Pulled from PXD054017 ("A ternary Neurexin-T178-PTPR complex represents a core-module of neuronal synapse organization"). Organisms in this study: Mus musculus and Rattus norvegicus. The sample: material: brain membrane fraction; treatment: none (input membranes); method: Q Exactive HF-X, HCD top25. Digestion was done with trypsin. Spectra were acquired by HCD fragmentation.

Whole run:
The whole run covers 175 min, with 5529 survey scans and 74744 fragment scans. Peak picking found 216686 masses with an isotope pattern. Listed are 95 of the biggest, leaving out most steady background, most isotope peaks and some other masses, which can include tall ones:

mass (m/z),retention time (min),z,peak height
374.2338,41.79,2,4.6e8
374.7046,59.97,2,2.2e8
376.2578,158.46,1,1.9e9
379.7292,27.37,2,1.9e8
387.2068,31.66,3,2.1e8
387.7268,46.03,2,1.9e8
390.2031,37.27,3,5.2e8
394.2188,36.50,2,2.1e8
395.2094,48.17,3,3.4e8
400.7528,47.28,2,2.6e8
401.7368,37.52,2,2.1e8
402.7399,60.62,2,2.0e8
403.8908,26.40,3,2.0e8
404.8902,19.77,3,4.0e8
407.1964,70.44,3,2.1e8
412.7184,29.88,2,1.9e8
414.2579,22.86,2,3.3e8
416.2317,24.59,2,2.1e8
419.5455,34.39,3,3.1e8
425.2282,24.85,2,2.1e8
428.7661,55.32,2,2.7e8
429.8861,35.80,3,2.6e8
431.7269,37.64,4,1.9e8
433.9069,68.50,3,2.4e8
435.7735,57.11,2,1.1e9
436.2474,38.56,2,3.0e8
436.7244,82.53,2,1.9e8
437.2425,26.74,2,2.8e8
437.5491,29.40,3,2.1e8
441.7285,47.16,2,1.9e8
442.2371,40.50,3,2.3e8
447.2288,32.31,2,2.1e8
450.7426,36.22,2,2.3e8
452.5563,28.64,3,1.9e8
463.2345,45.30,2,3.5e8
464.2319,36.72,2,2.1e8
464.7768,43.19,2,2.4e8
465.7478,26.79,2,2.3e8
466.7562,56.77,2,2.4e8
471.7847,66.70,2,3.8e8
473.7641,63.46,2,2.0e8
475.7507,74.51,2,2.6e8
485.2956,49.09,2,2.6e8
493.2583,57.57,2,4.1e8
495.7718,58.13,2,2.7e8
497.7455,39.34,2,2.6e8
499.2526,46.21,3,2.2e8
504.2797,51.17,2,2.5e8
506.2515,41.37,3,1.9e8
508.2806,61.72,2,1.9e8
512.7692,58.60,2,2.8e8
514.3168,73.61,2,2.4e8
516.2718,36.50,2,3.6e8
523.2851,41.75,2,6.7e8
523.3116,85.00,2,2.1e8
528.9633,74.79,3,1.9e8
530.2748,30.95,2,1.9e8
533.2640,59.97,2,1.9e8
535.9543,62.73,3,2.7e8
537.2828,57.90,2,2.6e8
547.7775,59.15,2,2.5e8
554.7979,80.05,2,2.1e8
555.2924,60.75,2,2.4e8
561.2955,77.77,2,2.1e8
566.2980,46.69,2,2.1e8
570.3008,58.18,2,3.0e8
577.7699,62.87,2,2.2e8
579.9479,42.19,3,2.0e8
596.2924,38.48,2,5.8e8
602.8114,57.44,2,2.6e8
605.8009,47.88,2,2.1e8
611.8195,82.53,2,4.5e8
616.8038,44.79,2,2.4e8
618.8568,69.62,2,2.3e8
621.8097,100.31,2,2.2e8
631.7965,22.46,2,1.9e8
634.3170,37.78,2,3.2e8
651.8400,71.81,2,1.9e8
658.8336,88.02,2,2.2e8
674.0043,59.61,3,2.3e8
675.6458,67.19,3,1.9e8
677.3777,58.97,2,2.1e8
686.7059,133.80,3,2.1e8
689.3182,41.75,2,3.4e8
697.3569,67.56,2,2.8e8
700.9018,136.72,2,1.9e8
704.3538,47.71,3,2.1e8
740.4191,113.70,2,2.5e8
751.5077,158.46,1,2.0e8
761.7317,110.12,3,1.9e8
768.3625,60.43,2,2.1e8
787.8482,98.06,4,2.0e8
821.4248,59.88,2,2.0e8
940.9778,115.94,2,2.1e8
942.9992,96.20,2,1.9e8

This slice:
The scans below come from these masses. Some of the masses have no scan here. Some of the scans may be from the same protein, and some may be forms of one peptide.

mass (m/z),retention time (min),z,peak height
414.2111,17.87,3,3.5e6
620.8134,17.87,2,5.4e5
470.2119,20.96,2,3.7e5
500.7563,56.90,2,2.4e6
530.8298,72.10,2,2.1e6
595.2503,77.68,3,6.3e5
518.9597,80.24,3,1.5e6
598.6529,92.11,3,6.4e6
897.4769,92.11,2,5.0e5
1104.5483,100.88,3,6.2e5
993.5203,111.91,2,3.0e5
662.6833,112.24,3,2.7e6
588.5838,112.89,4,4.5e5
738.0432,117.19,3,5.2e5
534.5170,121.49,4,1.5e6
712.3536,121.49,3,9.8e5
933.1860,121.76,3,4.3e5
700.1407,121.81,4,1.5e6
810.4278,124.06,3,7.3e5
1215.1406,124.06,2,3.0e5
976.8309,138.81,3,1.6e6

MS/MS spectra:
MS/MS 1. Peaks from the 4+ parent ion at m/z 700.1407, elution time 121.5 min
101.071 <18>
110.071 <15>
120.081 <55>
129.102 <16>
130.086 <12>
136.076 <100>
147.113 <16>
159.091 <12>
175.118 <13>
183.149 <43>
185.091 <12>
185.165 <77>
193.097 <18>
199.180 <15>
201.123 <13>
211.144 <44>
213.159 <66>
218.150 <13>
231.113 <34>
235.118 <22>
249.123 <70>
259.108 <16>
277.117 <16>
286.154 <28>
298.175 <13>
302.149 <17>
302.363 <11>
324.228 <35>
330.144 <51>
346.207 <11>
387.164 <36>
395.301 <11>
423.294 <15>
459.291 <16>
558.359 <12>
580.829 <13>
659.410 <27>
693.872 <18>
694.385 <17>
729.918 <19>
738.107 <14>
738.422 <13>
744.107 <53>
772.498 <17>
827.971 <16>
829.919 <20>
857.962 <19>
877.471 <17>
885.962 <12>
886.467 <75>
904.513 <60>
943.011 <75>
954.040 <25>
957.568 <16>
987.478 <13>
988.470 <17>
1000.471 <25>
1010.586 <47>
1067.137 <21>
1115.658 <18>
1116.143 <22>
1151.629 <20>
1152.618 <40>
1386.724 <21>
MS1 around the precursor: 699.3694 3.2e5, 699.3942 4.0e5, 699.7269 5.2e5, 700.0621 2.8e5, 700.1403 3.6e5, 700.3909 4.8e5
Call: EFAGYPLLVPRPYHSLNAITVLQAK - 99%
Fragment matches:
mz,ion
136.08,imm Y
185.17,int(LV-CO)
249.12,a2
213.16,int(LV)
904.51,y16^2
120.08,imm F
744.11,y20^3
330.14,b3-H2O
1010.59,y18^2
211.14,int(PL)
183.15,int(PL-CO)
387.16,b4-H2O
324.23,int(PLL)
659.41,y6
954.04,y17^2
1116.14,y20^2 M+1
1067.14,y19^2
101.07,imm Q
1115.66,y20^2
772.50,y7
129.10,y1-H2O
459.29,y4
277.12,b2
259.11,b2-H2O
147.11,y1
957.57,y9
110.07,imm H
423.29,int(PLLV)
201.12,y2-NH3
218.15,y2
558.36,y5
130.09,y1-NH3
346.21,y3

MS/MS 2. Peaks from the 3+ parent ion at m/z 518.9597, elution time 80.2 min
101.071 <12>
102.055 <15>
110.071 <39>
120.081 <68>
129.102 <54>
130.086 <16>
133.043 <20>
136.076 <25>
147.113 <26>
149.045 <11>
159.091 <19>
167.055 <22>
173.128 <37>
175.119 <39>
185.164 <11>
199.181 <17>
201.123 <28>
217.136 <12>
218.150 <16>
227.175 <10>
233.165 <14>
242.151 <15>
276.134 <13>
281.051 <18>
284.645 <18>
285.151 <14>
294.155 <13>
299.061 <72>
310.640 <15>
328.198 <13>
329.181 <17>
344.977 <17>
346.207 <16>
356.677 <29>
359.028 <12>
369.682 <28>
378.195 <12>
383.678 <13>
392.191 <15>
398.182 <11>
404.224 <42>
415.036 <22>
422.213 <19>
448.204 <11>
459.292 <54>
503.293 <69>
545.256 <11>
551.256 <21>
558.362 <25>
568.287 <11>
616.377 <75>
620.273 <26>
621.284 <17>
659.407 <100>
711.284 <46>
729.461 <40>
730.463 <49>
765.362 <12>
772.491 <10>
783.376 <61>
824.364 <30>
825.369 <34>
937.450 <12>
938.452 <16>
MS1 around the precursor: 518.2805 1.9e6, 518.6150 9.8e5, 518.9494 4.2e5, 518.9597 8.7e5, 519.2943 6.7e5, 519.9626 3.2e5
Relative to scan 1, the neutral mass is about 1242.68 Da lighter. Recurring here: scan 1's y1, y2, y3, y4, y5, y6 and y7.
Call: PYHSLNAITVLQAK - 99%
Fragment matches:
mz,ion
659.41,y6
783.38,b7
129.10,y1-H2O
459.29,y4
110.07,imm H
356.68,b6^2
201.12,y2-NH3
147.11,y1
558.36,y5
136.08,imm Y
329.18,y3-NH3
218.15,y2
130.09,y1-NH3
346.21,y3
392.19,b7^2
328.20,y3-H2O
383.68,b7-NH3^2
101.07,imm Q
765.36,b7-H2O
398.18,b3
772.49,y7

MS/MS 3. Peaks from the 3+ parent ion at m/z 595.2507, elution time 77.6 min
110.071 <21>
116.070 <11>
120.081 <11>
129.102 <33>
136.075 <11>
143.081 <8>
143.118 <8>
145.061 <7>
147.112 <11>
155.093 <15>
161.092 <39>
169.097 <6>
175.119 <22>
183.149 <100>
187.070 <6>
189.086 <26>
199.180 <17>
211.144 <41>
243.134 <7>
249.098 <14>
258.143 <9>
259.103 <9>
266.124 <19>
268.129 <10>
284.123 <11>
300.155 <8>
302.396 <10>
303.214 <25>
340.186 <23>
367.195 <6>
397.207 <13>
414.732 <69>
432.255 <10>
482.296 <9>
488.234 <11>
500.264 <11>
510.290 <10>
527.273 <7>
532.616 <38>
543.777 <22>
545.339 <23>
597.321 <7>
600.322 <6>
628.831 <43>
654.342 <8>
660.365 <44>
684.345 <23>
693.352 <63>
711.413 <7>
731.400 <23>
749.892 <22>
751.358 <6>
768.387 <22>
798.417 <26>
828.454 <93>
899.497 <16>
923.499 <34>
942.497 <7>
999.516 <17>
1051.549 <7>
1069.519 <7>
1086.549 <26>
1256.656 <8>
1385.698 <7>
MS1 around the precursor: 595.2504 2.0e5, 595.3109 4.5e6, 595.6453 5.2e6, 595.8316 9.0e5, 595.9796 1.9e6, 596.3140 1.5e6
Call: none found
Seems to contain ions of: TSPIEGLSGNPADLEKR, 3+, precursor 595.31. Ions: y1 175.12, b2 189.09, y2 303.21, y3 432.26, y4 545.34, y5 660.37, y6 731.40, y7 828.45, y8 942.50, y9 999.52, y10 1086.55, y12 1256.66, y13 1385.70

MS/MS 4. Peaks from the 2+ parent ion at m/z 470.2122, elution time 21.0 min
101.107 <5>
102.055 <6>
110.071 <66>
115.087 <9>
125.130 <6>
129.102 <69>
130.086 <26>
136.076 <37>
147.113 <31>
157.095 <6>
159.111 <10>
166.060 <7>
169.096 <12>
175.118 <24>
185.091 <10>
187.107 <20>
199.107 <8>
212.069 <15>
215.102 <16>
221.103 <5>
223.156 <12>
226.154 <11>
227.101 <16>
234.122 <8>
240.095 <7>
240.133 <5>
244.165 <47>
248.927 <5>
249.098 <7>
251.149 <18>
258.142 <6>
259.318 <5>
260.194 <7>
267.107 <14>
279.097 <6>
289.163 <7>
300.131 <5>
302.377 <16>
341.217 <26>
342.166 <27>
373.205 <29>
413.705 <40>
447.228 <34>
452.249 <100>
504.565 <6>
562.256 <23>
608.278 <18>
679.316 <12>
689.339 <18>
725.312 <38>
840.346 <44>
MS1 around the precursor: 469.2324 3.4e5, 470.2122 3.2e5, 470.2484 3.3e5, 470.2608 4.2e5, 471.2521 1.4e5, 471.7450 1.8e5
Call: VDYDSQGR - 95%
Fragment matches:
mz,ion
840.35,y7
725.31,y6
136.08,imm Y
447.23,y4
175.12,y1
562.26,y5
187.11,a2
215.10,b2

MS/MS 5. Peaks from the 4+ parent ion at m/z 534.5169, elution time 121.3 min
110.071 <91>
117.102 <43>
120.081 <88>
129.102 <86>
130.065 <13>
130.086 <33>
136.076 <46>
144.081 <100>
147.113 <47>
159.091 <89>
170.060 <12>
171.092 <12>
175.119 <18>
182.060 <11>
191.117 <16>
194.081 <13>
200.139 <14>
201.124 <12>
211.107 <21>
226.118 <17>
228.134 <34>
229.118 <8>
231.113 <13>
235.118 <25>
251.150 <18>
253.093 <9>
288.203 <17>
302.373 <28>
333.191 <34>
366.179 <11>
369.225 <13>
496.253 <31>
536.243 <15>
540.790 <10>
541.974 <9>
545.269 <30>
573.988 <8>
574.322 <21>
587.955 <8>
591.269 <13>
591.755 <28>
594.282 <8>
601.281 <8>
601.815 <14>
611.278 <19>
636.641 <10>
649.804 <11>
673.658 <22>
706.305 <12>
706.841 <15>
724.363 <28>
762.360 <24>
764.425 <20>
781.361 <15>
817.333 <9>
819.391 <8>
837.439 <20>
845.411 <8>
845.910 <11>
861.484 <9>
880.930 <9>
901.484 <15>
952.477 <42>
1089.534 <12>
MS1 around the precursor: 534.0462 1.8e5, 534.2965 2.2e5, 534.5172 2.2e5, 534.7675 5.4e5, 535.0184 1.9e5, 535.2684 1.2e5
Call: VQFAKDEDLHDILDYWK - 99%
Fragment matches:
mz,ion
110.07,imm H
159.09,imm W
120.08,imm F
129.10,y1-H2O
147.11,y1
136.08,imm Y
952.48,y7
228.13,b2
333.19,y2
130.09,y1-NH3
496.25,y3
545.27,y8^2
724.36,y5
211.11,b2-NH3
837.44,y6
611.28,y4
251.15,int(LH)
781.36,y12^2
601.82,y9^2
200.14,a2
1089.53,y8
201.12,int(DL-CO)
845.91,y13^2 M+1
649.80,b11^2
366.18,int(DLH)
636.64,y15^3
880.93,y14^2
253.09,int(HD)
845.41,y13^2
229.12,int(DL)

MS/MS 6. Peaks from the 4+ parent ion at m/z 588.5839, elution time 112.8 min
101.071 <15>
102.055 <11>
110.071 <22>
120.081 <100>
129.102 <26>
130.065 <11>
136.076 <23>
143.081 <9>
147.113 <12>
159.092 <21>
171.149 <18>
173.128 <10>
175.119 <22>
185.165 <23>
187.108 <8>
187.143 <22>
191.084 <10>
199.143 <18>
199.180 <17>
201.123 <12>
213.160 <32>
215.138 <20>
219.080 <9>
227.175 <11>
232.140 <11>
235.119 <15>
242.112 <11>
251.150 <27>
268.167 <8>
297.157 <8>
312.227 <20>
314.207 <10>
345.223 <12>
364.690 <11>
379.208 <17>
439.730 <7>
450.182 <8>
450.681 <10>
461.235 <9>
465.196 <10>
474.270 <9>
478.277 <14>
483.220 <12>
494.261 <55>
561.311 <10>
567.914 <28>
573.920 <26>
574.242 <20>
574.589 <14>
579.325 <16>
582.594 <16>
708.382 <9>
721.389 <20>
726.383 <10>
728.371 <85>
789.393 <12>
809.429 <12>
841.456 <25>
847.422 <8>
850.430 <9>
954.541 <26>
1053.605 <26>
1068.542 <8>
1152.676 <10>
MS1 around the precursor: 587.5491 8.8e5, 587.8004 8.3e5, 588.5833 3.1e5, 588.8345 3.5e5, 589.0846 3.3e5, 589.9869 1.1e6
Call: LHQVTFTSATLVVIIPHPYSK - 99%
Fragment matches:
mz,ion
120.08,imm F
728.37,y6
494.26,y4
213.16,int(LV)
251.15,b2
1053.61,y9
954.54,y8
129.10,y1-H2O
841.46,y7
136.08,imm Y
185.17,int(LV-CO)
187.14,int(TL-CO)
110.07,imm H
312.23,int(LVV)
215.14,int(TL)
171.15,int(VV-CO)
199.14,int(VV)
379.21,b3
199.18,int(II-CO)
579.33,b5
235.12,int(PH)
101.07,imm Q
478.28,b4
809.43,b7-H2O
147.11,y1
201.12,int(VT)
364.69,y6^2
227.18,int(II)
314.21,int(TLV)
561.31,b5-H2O
1152.68,y10
173.13,int(VT-CO)
708.38,b6-H2O
1068.54,b10-H2O

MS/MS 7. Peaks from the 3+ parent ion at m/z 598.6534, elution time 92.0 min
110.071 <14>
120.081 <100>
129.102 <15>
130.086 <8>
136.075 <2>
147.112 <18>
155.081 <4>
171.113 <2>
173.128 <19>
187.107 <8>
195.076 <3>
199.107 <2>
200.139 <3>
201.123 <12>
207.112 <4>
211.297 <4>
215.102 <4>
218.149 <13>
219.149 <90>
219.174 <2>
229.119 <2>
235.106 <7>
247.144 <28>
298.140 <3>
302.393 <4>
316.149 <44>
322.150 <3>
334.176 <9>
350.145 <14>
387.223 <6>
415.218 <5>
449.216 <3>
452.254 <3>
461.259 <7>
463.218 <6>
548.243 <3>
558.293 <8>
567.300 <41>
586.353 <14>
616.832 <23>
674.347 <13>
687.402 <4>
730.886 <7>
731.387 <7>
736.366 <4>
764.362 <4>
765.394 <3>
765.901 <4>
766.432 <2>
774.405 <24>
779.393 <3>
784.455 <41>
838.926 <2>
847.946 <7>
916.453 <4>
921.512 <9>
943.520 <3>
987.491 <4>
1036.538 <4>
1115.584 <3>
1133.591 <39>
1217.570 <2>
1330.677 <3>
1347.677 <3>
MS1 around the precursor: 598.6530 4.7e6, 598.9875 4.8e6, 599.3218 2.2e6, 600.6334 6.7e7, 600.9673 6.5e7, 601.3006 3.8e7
Call: VFSLDVPDHPTPTGLAK - 99%
Fragment matches:
mz,ion
120.08,imm F
219.15,a2
316.15,int(SLD)
567.30,y11^2
784.46,y8
1133.59,y11
247.14,b2
774.41,y15^2
616.83,y12^2
147.11,y1
129.10,y1-H2O
586.35,y6
110.07,imm H
350.15,int(PDH)
218.15,y2
674.35,y13^2
201.12,y2-NH3
921.51,y9
334.18,b3
187.11,int(DV-CO)
130.09,y1-NH3
558.29,y11-H2O^2
731.39,y14^2 M+1
847.95,y16^2
461.26,y9^2
235.11,int(FS)
730.89,y14^2
463.22,int(FSLD)
415.22,int(SLDV)
687.40,y7
207.11,int(FS-CO)
1036.54,y10
215.10,int(DV)
765.90,y15-H2O^2 M+1
765.39,y15-H2O^2
1115.58,y11-H2O
200.14,y2-H2O
449.22,int(VPDH)
1347.68,y13
298.14,int(SLD-H2O)
452.25,y9-H2O^2
548.24,int(PDHPT)
171.11,int(GL)
229.12,int(LD)
838.93,y16-H2O^2
199.11,int(PT)

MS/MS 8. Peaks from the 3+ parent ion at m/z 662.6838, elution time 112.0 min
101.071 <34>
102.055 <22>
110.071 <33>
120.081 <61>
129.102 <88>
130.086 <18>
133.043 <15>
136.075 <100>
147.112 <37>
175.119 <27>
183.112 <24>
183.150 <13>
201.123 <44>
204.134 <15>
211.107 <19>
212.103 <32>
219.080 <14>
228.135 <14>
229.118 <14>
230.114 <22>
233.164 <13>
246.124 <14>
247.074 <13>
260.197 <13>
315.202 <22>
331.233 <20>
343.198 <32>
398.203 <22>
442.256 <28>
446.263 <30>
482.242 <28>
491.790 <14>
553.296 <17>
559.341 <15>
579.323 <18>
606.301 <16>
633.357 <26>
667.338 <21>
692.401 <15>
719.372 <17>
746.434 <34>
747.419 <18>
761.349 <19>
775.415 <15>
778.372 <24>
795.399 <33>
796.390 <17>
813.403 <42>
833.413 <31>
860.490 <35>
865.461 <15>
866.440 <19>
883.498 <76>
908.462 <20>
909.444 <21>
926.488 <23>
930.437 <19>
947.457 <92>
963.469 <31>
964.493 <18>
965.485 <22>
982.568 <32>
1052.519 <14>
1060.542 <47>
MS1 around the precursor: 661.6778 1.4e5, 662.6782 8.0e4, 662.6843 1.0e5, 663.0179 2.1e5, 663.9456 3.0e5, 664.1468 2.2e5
Call: EVDKVNQIINNC[Carbamidomethyl]IDALK - 99%
Fragment matches:
mz,ion
947.46,y8
129.10,y1-H2O
1060.54,y9
201.12,a2
813.40,b7
147.11,y1
101.07,imm Q
795.40,b7-H2O
343.20,int(VDK)
833.41,y7
446.26,y4
926.49,b8
102.06,a1
398.20,b7-H2O^2
667.34,b6-H2O
331.23,y3
930.44,y8-NH3
211.11,b2-H2O
130.09,y1-NH3
553.30,b5-H2O
796.39,b7-H2O M+1
719.37,y6
559.34,y5
133.04,imm C(cam)
229.12,b2
260.20,y2

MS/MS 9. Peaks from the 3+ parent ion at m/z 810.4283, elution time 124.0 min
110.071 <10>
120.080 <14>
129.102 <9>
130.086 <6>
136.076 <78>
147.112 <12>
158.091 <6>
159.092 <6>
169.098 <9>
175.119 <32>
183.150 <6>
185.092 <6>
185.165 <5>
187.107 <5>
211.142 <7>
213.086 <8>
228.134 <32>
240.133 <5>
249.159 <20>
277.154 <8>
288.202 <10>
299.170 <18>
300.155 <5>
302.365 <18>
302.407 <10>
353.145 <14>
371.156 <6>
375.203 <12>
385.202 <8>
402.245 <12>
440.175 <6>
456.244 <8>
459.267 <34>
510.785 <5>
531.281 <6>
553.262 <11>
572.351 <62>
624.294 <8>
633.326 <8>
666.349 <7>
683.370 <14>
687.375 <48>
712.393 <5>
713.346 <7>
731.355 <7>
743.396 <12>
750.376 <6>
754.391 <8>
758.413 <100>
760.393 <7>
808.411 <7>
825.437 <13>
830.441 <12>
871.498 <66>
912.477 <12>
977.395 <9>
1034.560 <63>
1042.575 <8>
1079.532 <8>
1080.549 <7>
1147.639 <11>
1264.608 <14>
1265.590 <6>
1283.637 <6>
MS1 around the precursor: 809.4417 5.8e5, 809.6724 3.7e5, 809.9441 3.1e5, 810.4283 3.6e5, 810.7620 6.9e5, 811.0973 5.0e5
Call: LNAPSSLAASPDGTLYIADLGNIR - 99%
Fragment matches:
mz,ion
758.41,y7
136.08,imm Y
871.50,y8
1034.56,y9
572.35,y5
687.38,y6
459.27,y4
228.13,b2
175.12,y1
249.16,int(LY-CO)
299.17,b3
683.37,b7
1264.61,b14-H2O
825.44,b9
402.25,y3
912.48,b10
553.26,b6-NH3
1147.64,y10
288.20,y2
169.10,int(AP)
456.24,int(PSSLA)
385.20,int(PSSL)
213.09,int(PD)
277.15,int(LY)
808.41,b9-NH3
666.35,b7-NH3
371.16,int(ASPD)
1265.59,b14-NH3
158.09,y1-NH3
185.09,int(PS)
300.16,int(IAD)

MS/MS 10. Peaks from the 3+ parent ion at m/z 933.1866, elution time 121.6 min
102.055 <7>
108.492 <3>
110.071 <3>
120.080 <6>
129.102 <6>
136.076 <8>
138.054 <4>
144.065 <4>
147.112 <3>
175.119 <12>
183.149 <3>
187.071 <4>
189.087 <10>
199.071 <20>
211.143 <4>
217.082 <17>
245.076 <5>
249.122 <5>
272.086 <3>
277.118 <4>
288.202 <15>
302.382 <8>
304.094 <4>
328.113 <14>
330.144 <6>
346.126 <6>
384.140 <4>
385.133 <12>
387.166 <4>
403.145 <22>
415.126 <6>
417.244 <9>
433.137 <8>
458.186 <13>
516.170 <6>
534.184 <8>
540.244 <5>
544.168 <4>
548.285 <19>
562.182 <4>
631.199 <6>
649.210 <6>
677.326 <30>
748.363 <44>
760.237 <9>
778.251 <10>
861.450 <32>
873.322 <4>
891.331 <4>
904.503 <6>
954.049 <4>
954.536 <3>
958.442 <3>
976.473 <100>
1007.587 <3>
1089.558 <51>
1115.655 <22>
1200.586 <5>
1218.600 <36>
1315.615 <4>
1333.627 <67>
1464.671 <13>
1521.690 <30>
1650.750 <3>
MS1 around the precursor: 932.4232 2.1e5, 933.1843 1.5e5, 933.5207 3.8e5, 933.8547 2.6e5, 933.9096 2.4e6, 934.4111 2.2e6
The same neutral mass as scan 1, at another charge and at about the same time. The peaks in common include scan 1's b2, y1, y16^2, y17^2 and y20^2.
Call: EFAGYPLLVPRPYHSLNAITVLQAK - 60%
Fragment matches:
mz,ion
1115.66,y20^2
136.08,imm Y
102.06,a1
129.10,y1-H2O
330.14,b3-H2O
120.08,imm F
904.50,y16^2
249.12,a2
277.12,b2
387.17,b4-H2O
954.05,y17^2
147.11,y1
110.07,imm H
954.54,y17^2 M+1
Apparently also in the isolation window: DTEGMDEIDLAEMELR, 2+, precursor 933.91. Ions: y1 175.12, b2 217.08, y2 288.20, b3 346.13, b4 403.15, y3 417.24, b5 534.18, y4 548.29, b6 649.21, y5 677.33, y6 748.36, b7 778.25, y7 861.45, b8 891.33, y8 976.47, y9 1089.56, y10 1218.60, y11 1333.63, y12 1464.67, y13 1521.69, y14 1650.75

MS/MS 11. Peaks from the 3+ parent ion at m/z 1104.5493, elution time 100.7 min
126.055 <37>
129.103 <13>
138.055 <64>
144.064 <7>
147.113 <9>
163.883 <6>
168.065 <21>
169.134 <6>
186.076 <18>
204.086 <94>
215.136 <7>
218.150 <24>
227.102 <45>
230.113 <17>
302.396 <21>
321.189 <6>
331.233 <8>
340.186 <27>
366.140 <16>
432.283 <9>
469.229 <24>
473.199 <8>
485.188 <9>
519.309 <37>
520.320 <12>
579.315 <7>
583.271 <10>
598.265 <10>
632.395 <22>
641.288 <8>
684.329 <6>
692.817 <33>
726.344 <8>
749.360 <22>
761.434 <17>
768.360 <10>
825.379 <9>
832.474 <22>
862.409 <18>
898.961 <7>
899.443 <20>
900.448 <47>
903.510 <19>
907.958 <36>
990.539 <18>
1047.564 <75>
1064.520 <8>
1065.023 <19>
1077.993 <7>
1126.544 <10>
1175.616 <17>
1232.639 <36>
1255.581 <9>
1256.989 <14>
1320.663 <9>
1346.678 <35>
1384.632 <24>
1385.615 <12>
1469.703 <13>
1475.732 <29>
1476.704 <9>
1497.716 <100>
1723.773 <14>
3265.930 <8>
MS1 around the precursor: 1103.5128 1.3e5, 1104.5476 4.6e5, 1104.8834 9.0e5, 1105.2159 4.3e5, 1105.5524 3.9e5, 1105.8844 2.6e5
Call: TGAAGDSLARPEEELPEIENGQGSAAEISTIAK - 99%
Fragment matches:
mz,ion
1497.72,b15
1047.56,y11
900.45,b10
227.10,int(PE)
519.31,y5
907.96,y18^2
1232.64,y13
1346.68,y14
692.82,b14^2
1475.73,y15
340.19,int(ELP)
218.15,y2
1384.63,b14
469.23,int(EELP)
832.47,y8
749.36,b15^2
632.40,y6
899.44,y18-NH3^2
903.51,y9
990.54,y10
862.41,b17^2
761.43,y7
230.11,b3
1175.62,y12
129.10,y1-H2O
1469.70,a15
520.32,y5 M+1
1385.62,b14 M+1
583.27,int(PEIEN)
1126.54,b12
598.27,int(PEEEL)
147.11,y1
485.19,int(PEEE)
1255.58,b13
432.28,y4
726.34,b9-H2O
473.20,b6
331.23,y3
579.32,y12-H2O^2
215.14,int(TI)
898.96,y18-H2O^2

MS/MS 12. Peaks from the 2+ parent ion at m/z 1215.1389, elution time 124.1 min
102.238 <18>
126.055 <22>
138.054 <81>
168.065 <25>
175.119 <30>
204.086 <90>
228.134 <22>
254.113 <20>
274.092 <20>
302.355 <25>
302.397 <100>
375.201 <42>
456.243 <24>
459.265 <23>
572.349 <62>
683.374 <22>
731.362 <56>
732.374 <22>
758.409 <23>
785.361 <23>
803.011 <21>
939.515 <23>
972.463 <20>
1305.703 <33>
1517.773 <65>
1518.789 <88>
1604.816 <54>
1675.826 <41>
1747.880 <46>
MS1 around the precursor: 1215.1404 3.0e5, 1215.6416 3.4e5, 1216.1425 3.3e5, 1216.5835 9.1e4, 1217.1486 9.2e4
Same neutral mass as scan 9, in a different charge state and at about the same time. Shared peaks include that scan's b2, b7, y1, y4, y5 and y7.
Call: LNAPSSLAASPDGTLYIADLGNIR - 90%
Fragment matches:
mz,ion
1518.79,y14 M+1
1517.77,y14
572.35,y5
1604.82,y15
1675.83,y16
1305.70,y12
175.12,y1
456.24,int(PSSLA)
758.41,y7
459.27,y4
228.13,b2
683.37,b7

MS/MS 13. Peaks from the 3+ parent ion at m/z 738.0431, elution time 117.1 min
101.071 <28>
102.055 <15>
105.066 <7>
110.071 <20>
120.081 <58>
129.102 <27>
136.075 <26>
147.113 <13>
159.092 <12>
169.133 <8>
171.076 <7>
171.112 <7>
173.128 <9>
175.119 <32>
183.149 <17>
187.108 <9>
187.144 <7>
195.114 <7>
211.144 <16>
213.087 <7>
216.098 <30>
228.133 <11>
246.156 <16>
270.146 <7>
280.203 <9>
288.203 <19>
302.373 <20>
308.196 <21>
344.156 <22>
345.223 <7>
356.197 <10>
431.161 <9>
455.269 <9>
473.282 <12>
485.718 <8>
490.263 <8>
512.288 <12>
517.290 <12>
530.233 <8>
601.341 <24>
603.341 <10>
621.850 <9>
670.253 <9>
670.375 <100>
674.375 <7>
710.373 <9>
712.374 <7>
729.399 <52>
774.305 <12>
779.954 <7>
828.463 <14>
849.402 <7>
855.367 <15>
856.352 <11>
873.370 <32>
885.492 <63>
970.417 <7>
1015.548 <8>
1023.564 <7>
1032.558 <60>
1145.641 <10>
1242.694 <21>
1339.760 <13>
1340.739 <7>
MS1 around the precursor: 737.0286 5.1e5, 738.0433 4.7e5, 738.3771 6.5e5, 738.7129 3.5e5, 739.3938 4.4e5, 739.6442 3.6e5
Call: SQQWEDVPPIFGVQQQVAR - 99%
Fragment matches:
mz,ion
670.38,y12^2
885.49,y8
1032.56,y9
120.08,imm F
729.40,y6
873.37,b7
175.12,y1
216.10,b2
101.07,imm Q
601.34,y5
344.16,b3
1242.69,y11
308.20,int(PPI)
183.15,int(PI-CO)
246.16,y2
211.14,int(PI)
855.37,b7-H2O
102.06,imm E
828.46,y7
1339.76,y12
159.09,imm W
473.28,y4
774.31,b6
512.29,int(PPIFG)
228.13,int(VQ)
856.35,b7-NH3
1145.64,y10
356.20,int(VQQ)
621.85,y11^2
455.27,y4-H2O
431.16,int(WED)
530.23,b4
712.37,y6-NH3
345.22,y3
970.42,b8
171.11,int(VA)
195.11,int(PP)

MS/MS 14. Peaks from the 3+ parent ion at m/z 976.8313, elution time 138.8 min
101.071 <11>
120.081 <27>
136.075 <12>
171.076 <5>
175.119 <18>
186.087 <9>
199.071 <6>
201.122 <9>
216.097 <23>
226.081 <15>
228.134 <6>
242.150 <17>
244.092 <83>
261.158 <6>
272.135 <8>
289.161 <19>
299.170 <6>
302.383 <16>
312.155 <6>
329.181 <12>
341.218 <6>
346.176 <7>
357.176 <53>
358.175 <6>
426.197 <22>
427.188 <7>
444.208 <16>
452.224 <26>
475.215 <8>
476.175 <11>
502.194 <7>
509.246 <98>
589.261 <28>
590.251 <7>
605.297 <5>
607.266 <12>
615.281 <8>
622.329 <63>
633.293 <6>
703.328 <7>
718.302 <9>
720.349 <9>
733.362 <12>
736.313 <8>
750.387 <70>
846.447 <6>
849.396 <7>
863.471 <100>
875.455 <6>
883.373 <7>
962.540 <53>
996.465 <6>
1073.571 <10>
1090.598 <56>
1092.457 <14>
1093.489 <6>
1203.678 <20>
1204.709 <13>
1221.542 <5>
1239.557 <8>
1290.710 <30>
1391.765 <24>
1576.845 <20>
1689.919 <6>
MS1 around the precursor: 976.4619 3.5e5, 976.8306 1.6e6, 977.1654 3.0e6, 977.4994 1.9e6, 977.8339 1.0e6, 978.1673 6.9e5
Call: NEISYIEDGAFLGQTSLQVLQLGYNR - 99%
Fragment matches:
mz,ion
863.47,y7
509.25,y4
244.09,b2
750.39,y6
622.33,y5
1090.60,y9
962.54,y8
357.18,b3
1290.71,y11
589.26,b5-H2O
120.08,imm F
452.22,y3
1391.77,y12
216.10,a2
426.20,b4-H2O
1203.68,y10
1576.85,y14
289.16,y2
175.12,y1
242.15,int(LQ)
444.21,b4
226.08,b2-H2O
607.27,b5
136.08,imm Y
733.36,y6-NH3
329.18,a3
101.07,imm Q
1073.57,y9-NH3
186.09,int(GQ)
201.12,int(IS)
720.35,b6
272.14,y2-NH3
1239.56,b11
849.40,b7
703.33,b6-NH3
341.22,int(LQV)
299.17,int(LGQ)
358.18,b3 M+1
846.45,y7-NH3
228.13,int(QV)
261.16,int(FL)
1689.92,y15
1221.54,b11-H2O
605.30,y5-NH3

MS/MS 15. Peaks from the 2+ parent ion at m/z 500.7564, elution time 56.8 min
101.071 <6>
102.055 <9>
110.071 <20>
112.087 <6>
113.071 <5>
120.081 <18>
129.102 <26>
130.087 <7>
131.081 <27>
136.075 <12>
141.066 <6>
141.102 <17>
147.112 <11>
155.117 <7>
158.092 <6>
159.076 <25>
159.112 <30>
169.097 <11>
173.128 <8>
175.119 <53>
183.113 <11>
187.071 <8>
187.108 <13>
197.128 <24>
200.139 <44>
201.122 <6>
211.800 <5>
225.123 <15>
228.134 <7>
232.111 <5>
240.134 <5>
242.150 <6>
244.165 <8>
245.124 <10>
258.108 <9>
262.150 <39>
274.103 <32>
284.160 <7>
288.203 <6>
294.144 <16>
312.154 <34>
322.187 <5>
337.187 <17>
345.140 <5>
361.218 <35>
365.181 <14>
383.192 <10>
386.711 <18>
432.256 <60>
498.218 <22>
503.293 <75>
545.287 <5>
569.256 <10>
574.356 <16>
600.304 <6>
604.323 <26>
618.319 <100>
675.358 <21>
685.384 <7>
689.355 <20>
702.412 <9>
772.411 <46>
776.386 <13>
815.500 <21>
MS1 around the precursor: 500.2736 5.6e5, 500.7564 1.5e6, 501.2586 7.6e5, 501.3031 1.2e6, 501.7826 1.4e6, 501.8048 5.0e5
Call: [Gln->pyro-Glu]-QLSADAAVSR - 99%
Fragment matches:
mz,ion
618.32,y6
503.29,y5
432.26,y4
175.12,y1
262.15,y2
361.22,y3
312.15,b3
274.10,int(SAD)
159.11,int(VS-CO)
131.08,int(SA-CO)
159.08,int(SA)
197.13,a2
498.22,b5
689.36,y7
294.14,b3-H2O
225.12,b2
365.18,b4-H2O
187.11,int(VS)
776.39,y8
183.11,int(LS-H2O)
169.10,int(VS-H2O)
383.19,b4
569.26,b6
245.12,y2-NH3
258.11,int(ADA)
173.13,int(LS-CO)
187.07,int(AD)
284.16,a3
158.09,y1-NH3
112.09,imm R-NH3
242.15,int(AAV)
101.07,imm Q
600.30,y6-H2O
141.07,int(SA-H2O)
201.12,int(LS)
345.14,int(SADA)

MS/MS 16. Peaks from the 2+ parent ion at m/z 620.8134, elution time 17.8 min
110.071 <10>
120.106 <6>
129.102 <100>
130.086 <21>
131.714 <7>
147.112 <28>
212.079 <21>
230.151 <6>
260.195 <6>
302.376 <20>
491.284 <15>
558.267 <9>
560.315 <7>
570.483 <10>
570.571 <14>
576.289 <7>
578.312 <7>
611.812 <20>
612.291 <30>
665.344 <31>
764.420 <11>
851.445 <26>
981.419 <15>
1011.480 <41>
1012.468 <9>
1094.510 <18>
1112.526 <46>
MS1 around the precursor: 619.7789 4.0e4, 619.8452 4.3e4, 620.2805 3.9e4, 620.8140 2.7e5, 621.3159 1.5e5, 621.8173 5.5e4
Call: KTC[Carbamidomethyl]SVSSSGSIK - 99%
Fragment matches:
mz,ion
129.10,y1-H2O
1112.53,y11
1011.48,y10
665.34,y7
612.29,precursor-NH3^2
147.11,y1
851.45,y9
130.09,y1-NH3
611.81,precursor-H2O^2
1094.51,b11
491.28,y5
981.42,b10
764.42,y8
558.27,b5-H2O
1012.47,y10 M+1
578.31,y6
560.32,y6-H2O
576.29,b5
260.20,y2
230.15,b2

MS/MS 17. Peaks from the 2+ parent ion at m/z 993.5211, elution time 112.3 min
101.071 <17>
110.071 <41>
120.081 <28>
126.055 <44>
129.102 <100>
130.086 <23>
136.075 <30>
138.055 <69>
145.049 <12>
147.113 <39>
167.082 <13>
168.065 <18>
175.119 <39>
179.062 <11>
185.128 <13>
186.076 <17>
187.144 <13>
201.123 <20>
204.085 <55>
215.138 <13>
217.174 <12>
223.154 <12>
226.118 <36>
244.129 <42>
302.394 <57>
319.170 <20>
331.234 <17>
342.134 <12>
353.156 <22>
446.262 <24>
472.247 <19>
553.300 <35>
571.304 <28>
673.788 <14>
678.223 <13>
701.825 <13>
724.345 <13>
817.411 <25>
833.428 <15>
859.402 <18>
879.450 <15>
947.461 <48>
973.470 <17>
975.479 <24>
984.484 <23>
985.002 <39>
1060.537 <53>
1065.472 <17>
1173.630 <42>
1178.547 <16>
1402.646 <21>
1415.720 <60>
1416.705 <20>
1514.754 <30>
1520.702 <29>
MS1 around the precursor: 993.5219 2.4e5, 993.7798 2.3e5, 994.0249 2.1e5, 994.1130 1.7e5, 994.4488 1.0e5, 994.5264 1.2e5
Same neutral mass as scan 8, in a different charge state and at about the same time. The peaks in common include scan 8's y1, y3, y4, y7, y8 and y9.
Call: EVDKVNQIINNC[Carbamidomethyl]IDALK - 99%
Fragment matches:
mz,ion
129.10,y1-H2O
1415.72,y12
1060.54,y9
947.46,y8
1173.63,y10
985.00,precursor-NH3^2
147.11,y1
553.30,b5-H2O
1514.75,y13
571.30,b5
446.26,y4
984.48,precursor-H2O^2
130.09,y1-NH3
1416.71,y12 M+1
201.12,a2
472.25,b4
331.23,y3
101.07,imm Q
879.45,y15^2
833.43,y7

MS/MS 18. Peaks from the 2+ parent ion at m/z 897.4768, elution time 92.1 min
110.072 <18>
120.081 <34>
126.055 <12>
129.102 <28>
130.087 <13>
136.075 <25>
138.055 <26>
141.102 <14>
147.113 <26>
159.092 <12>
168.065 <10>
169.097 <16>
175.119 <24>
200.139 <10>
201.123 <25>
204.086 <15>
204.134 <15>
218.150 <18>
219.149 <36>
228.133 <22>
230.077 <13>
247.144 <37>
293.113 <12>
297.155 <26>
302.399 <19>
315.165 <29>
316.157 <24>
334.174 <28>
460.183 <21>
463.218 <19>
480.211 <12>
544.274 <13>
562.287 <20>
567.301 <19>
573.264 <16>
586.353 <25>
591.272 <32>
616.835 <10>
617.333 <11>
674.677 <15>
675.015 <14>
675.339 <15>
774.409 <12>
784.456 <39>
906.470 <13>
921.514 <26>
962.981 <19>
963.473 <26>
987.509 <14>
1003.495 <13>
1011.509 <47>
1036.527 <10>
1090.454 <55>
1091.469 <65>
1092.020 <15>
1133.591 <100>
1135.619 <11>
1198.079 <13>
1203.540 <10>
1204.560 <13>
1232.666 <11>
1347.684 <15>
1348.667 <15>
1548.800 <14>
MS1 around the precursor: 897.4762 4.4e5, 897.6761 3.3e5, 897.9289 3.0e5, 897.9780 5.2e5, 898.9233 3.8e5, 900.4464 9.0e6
The same neutral mass as scan 7, in a different charge state and at about the same time. Shared peaks include that scan's y6, y8, y9, y11, y11^2, y12^2, y13 and y15^2.
Call: VFSLDVPDHPTPTGLAK - 99%
Fragment matches:
mz,ion
1133.59,y11
784.46,y8
247.14,b2
219.15,a2
120.08,imm F
129.10,y1-H2O
334.17,b3
921.51,y9
147.11,y1
201.12,y2-NH3
586.35,y6
562.29,b5
567.30,y11^2
463.22,int(FSLD)
218.15,y2
110.07,imm H
1348.67,y13 M+1
1347.68,y13
544.27,b5-H2O
130.09,y1-NH3
774.41,y15^2
1232.67,y12
617.33,y12^2 M+1
616.84,y12^2
200.14,y2-H2O

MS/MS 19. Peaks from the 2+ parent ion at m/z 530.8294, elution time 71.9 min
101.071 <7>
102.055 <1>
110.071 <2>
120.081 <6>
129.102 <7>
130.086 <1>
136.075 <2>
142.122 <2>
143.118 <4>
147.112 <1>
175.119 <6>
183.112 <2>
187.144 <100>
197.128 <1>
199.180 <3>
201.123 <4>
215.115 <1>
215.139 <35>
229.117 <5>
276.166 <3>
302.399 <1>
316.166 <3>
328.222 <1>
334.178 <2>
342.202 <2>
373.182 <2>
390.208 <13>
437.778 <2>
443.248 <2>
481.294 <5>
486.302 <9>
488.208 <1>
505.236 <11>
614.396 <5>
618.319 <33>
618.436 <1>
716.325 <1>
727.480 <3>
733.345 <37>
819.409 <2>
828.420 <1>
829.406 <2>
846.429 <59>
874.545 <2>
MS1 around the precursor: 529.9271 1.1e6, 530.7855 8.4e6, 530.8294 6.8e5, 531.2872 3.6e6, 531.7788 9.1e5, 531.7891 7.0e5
Call: VSFLKPLTR - 90%
Fragment matches:
mz,ion
486.30,y4
175.12,y1
120.08,imm F
481.29,y8^2
614.40,y5
316.17,b3-H2O
727.48,y6
276.17,y2
437.78,y7^2
334.18,b3
874.55,y7

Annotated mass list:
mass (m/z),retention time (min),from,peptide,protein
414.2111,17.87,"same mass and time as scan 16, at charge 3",KTC[Carbamidomethyl]SVSSSGSIK,Elfn2
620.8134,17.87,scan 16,KTC[Carbamidomethyl]SVSSSGSIK,Elfn2
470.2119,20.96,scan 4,VDYDSQGR,Tenm3
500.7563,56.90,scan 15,[Gln->pyro-Glu]-QLSADAAVSR,Elfn2
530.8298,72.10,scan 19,VSFLKPLTR,Elfn2
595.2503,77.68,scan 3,unknown,-
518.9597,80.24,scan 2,PYHSLNAITVLQAK,Elfn2
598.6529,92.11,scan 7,VFSLDVPDHPTPTGLAK,Elfn2
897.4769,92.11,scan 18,VFSLDVPDHPTPTGLAK,Elfn2
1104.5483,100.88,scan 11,TGAAGDSLARPEEELPEIENGQGSAAEISTIAK,Elfn2
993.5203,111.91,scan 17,EVDKVNQIINNC[Carbamidomethyl]IDALK,Elfn2
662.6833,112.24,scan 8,EVDKVNQIINNC[Carbamidomethyl]IDALK,Elfn2
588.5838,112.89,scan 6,LHQVTFTSATLVVIIPHPYSK,Elfn2
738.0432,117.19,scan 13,SQQWEDVPPIFGVQQQVAR,Tenm3
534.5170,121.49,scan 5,VQFAKDEDLHDILDYWK,Elfn2 (or a close relative)
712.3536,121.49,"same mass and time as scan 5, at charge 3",VQFAKDEDLHDILDYWK,Elfn2 (or a close relative)
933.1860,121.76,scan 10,EFAGYPLLVPRPYHSLNAITVLQAK (uncertain),"Elfn2, if the peptide is right"
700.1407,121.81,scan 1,EFAGYPLLVPRPYHSLNAITVLQAK,Elfn2
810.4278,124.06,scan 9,LNAPSSLAASPDGTLYIADLGNIR,Tenm3
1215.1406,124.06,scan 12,LNAPSSLAASPDGTLYIADLGNIR,Tenm3
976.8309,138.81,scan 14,NEISYIEDGAFLGQTSLQVLQLGYNR,Elfn2

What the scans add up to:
- Scans 1, 2, 5, 6, 7, 8, 11, 14, 15, 16, 17, 18 and 19: 11 peptides of Protein phosphatase 1 regulatory subunit 29 (Elfn2, Q68FM6). These scans cover residues 89-114, 220-244, 301-321, 507-556, 620-641, 645-661, 731-739 and 799-815 of its 823 residues. 1 of the peptides could also come from a close relative. Scan 10 may belong here too.
- Scans 4, 9, 12 and 13: 3 peptides of Teneurin-3 (Tenm3, Q9WTS6). These scans cover residues 1487-1510, 1857-1864 and 2457-2475 of its 2715 residues.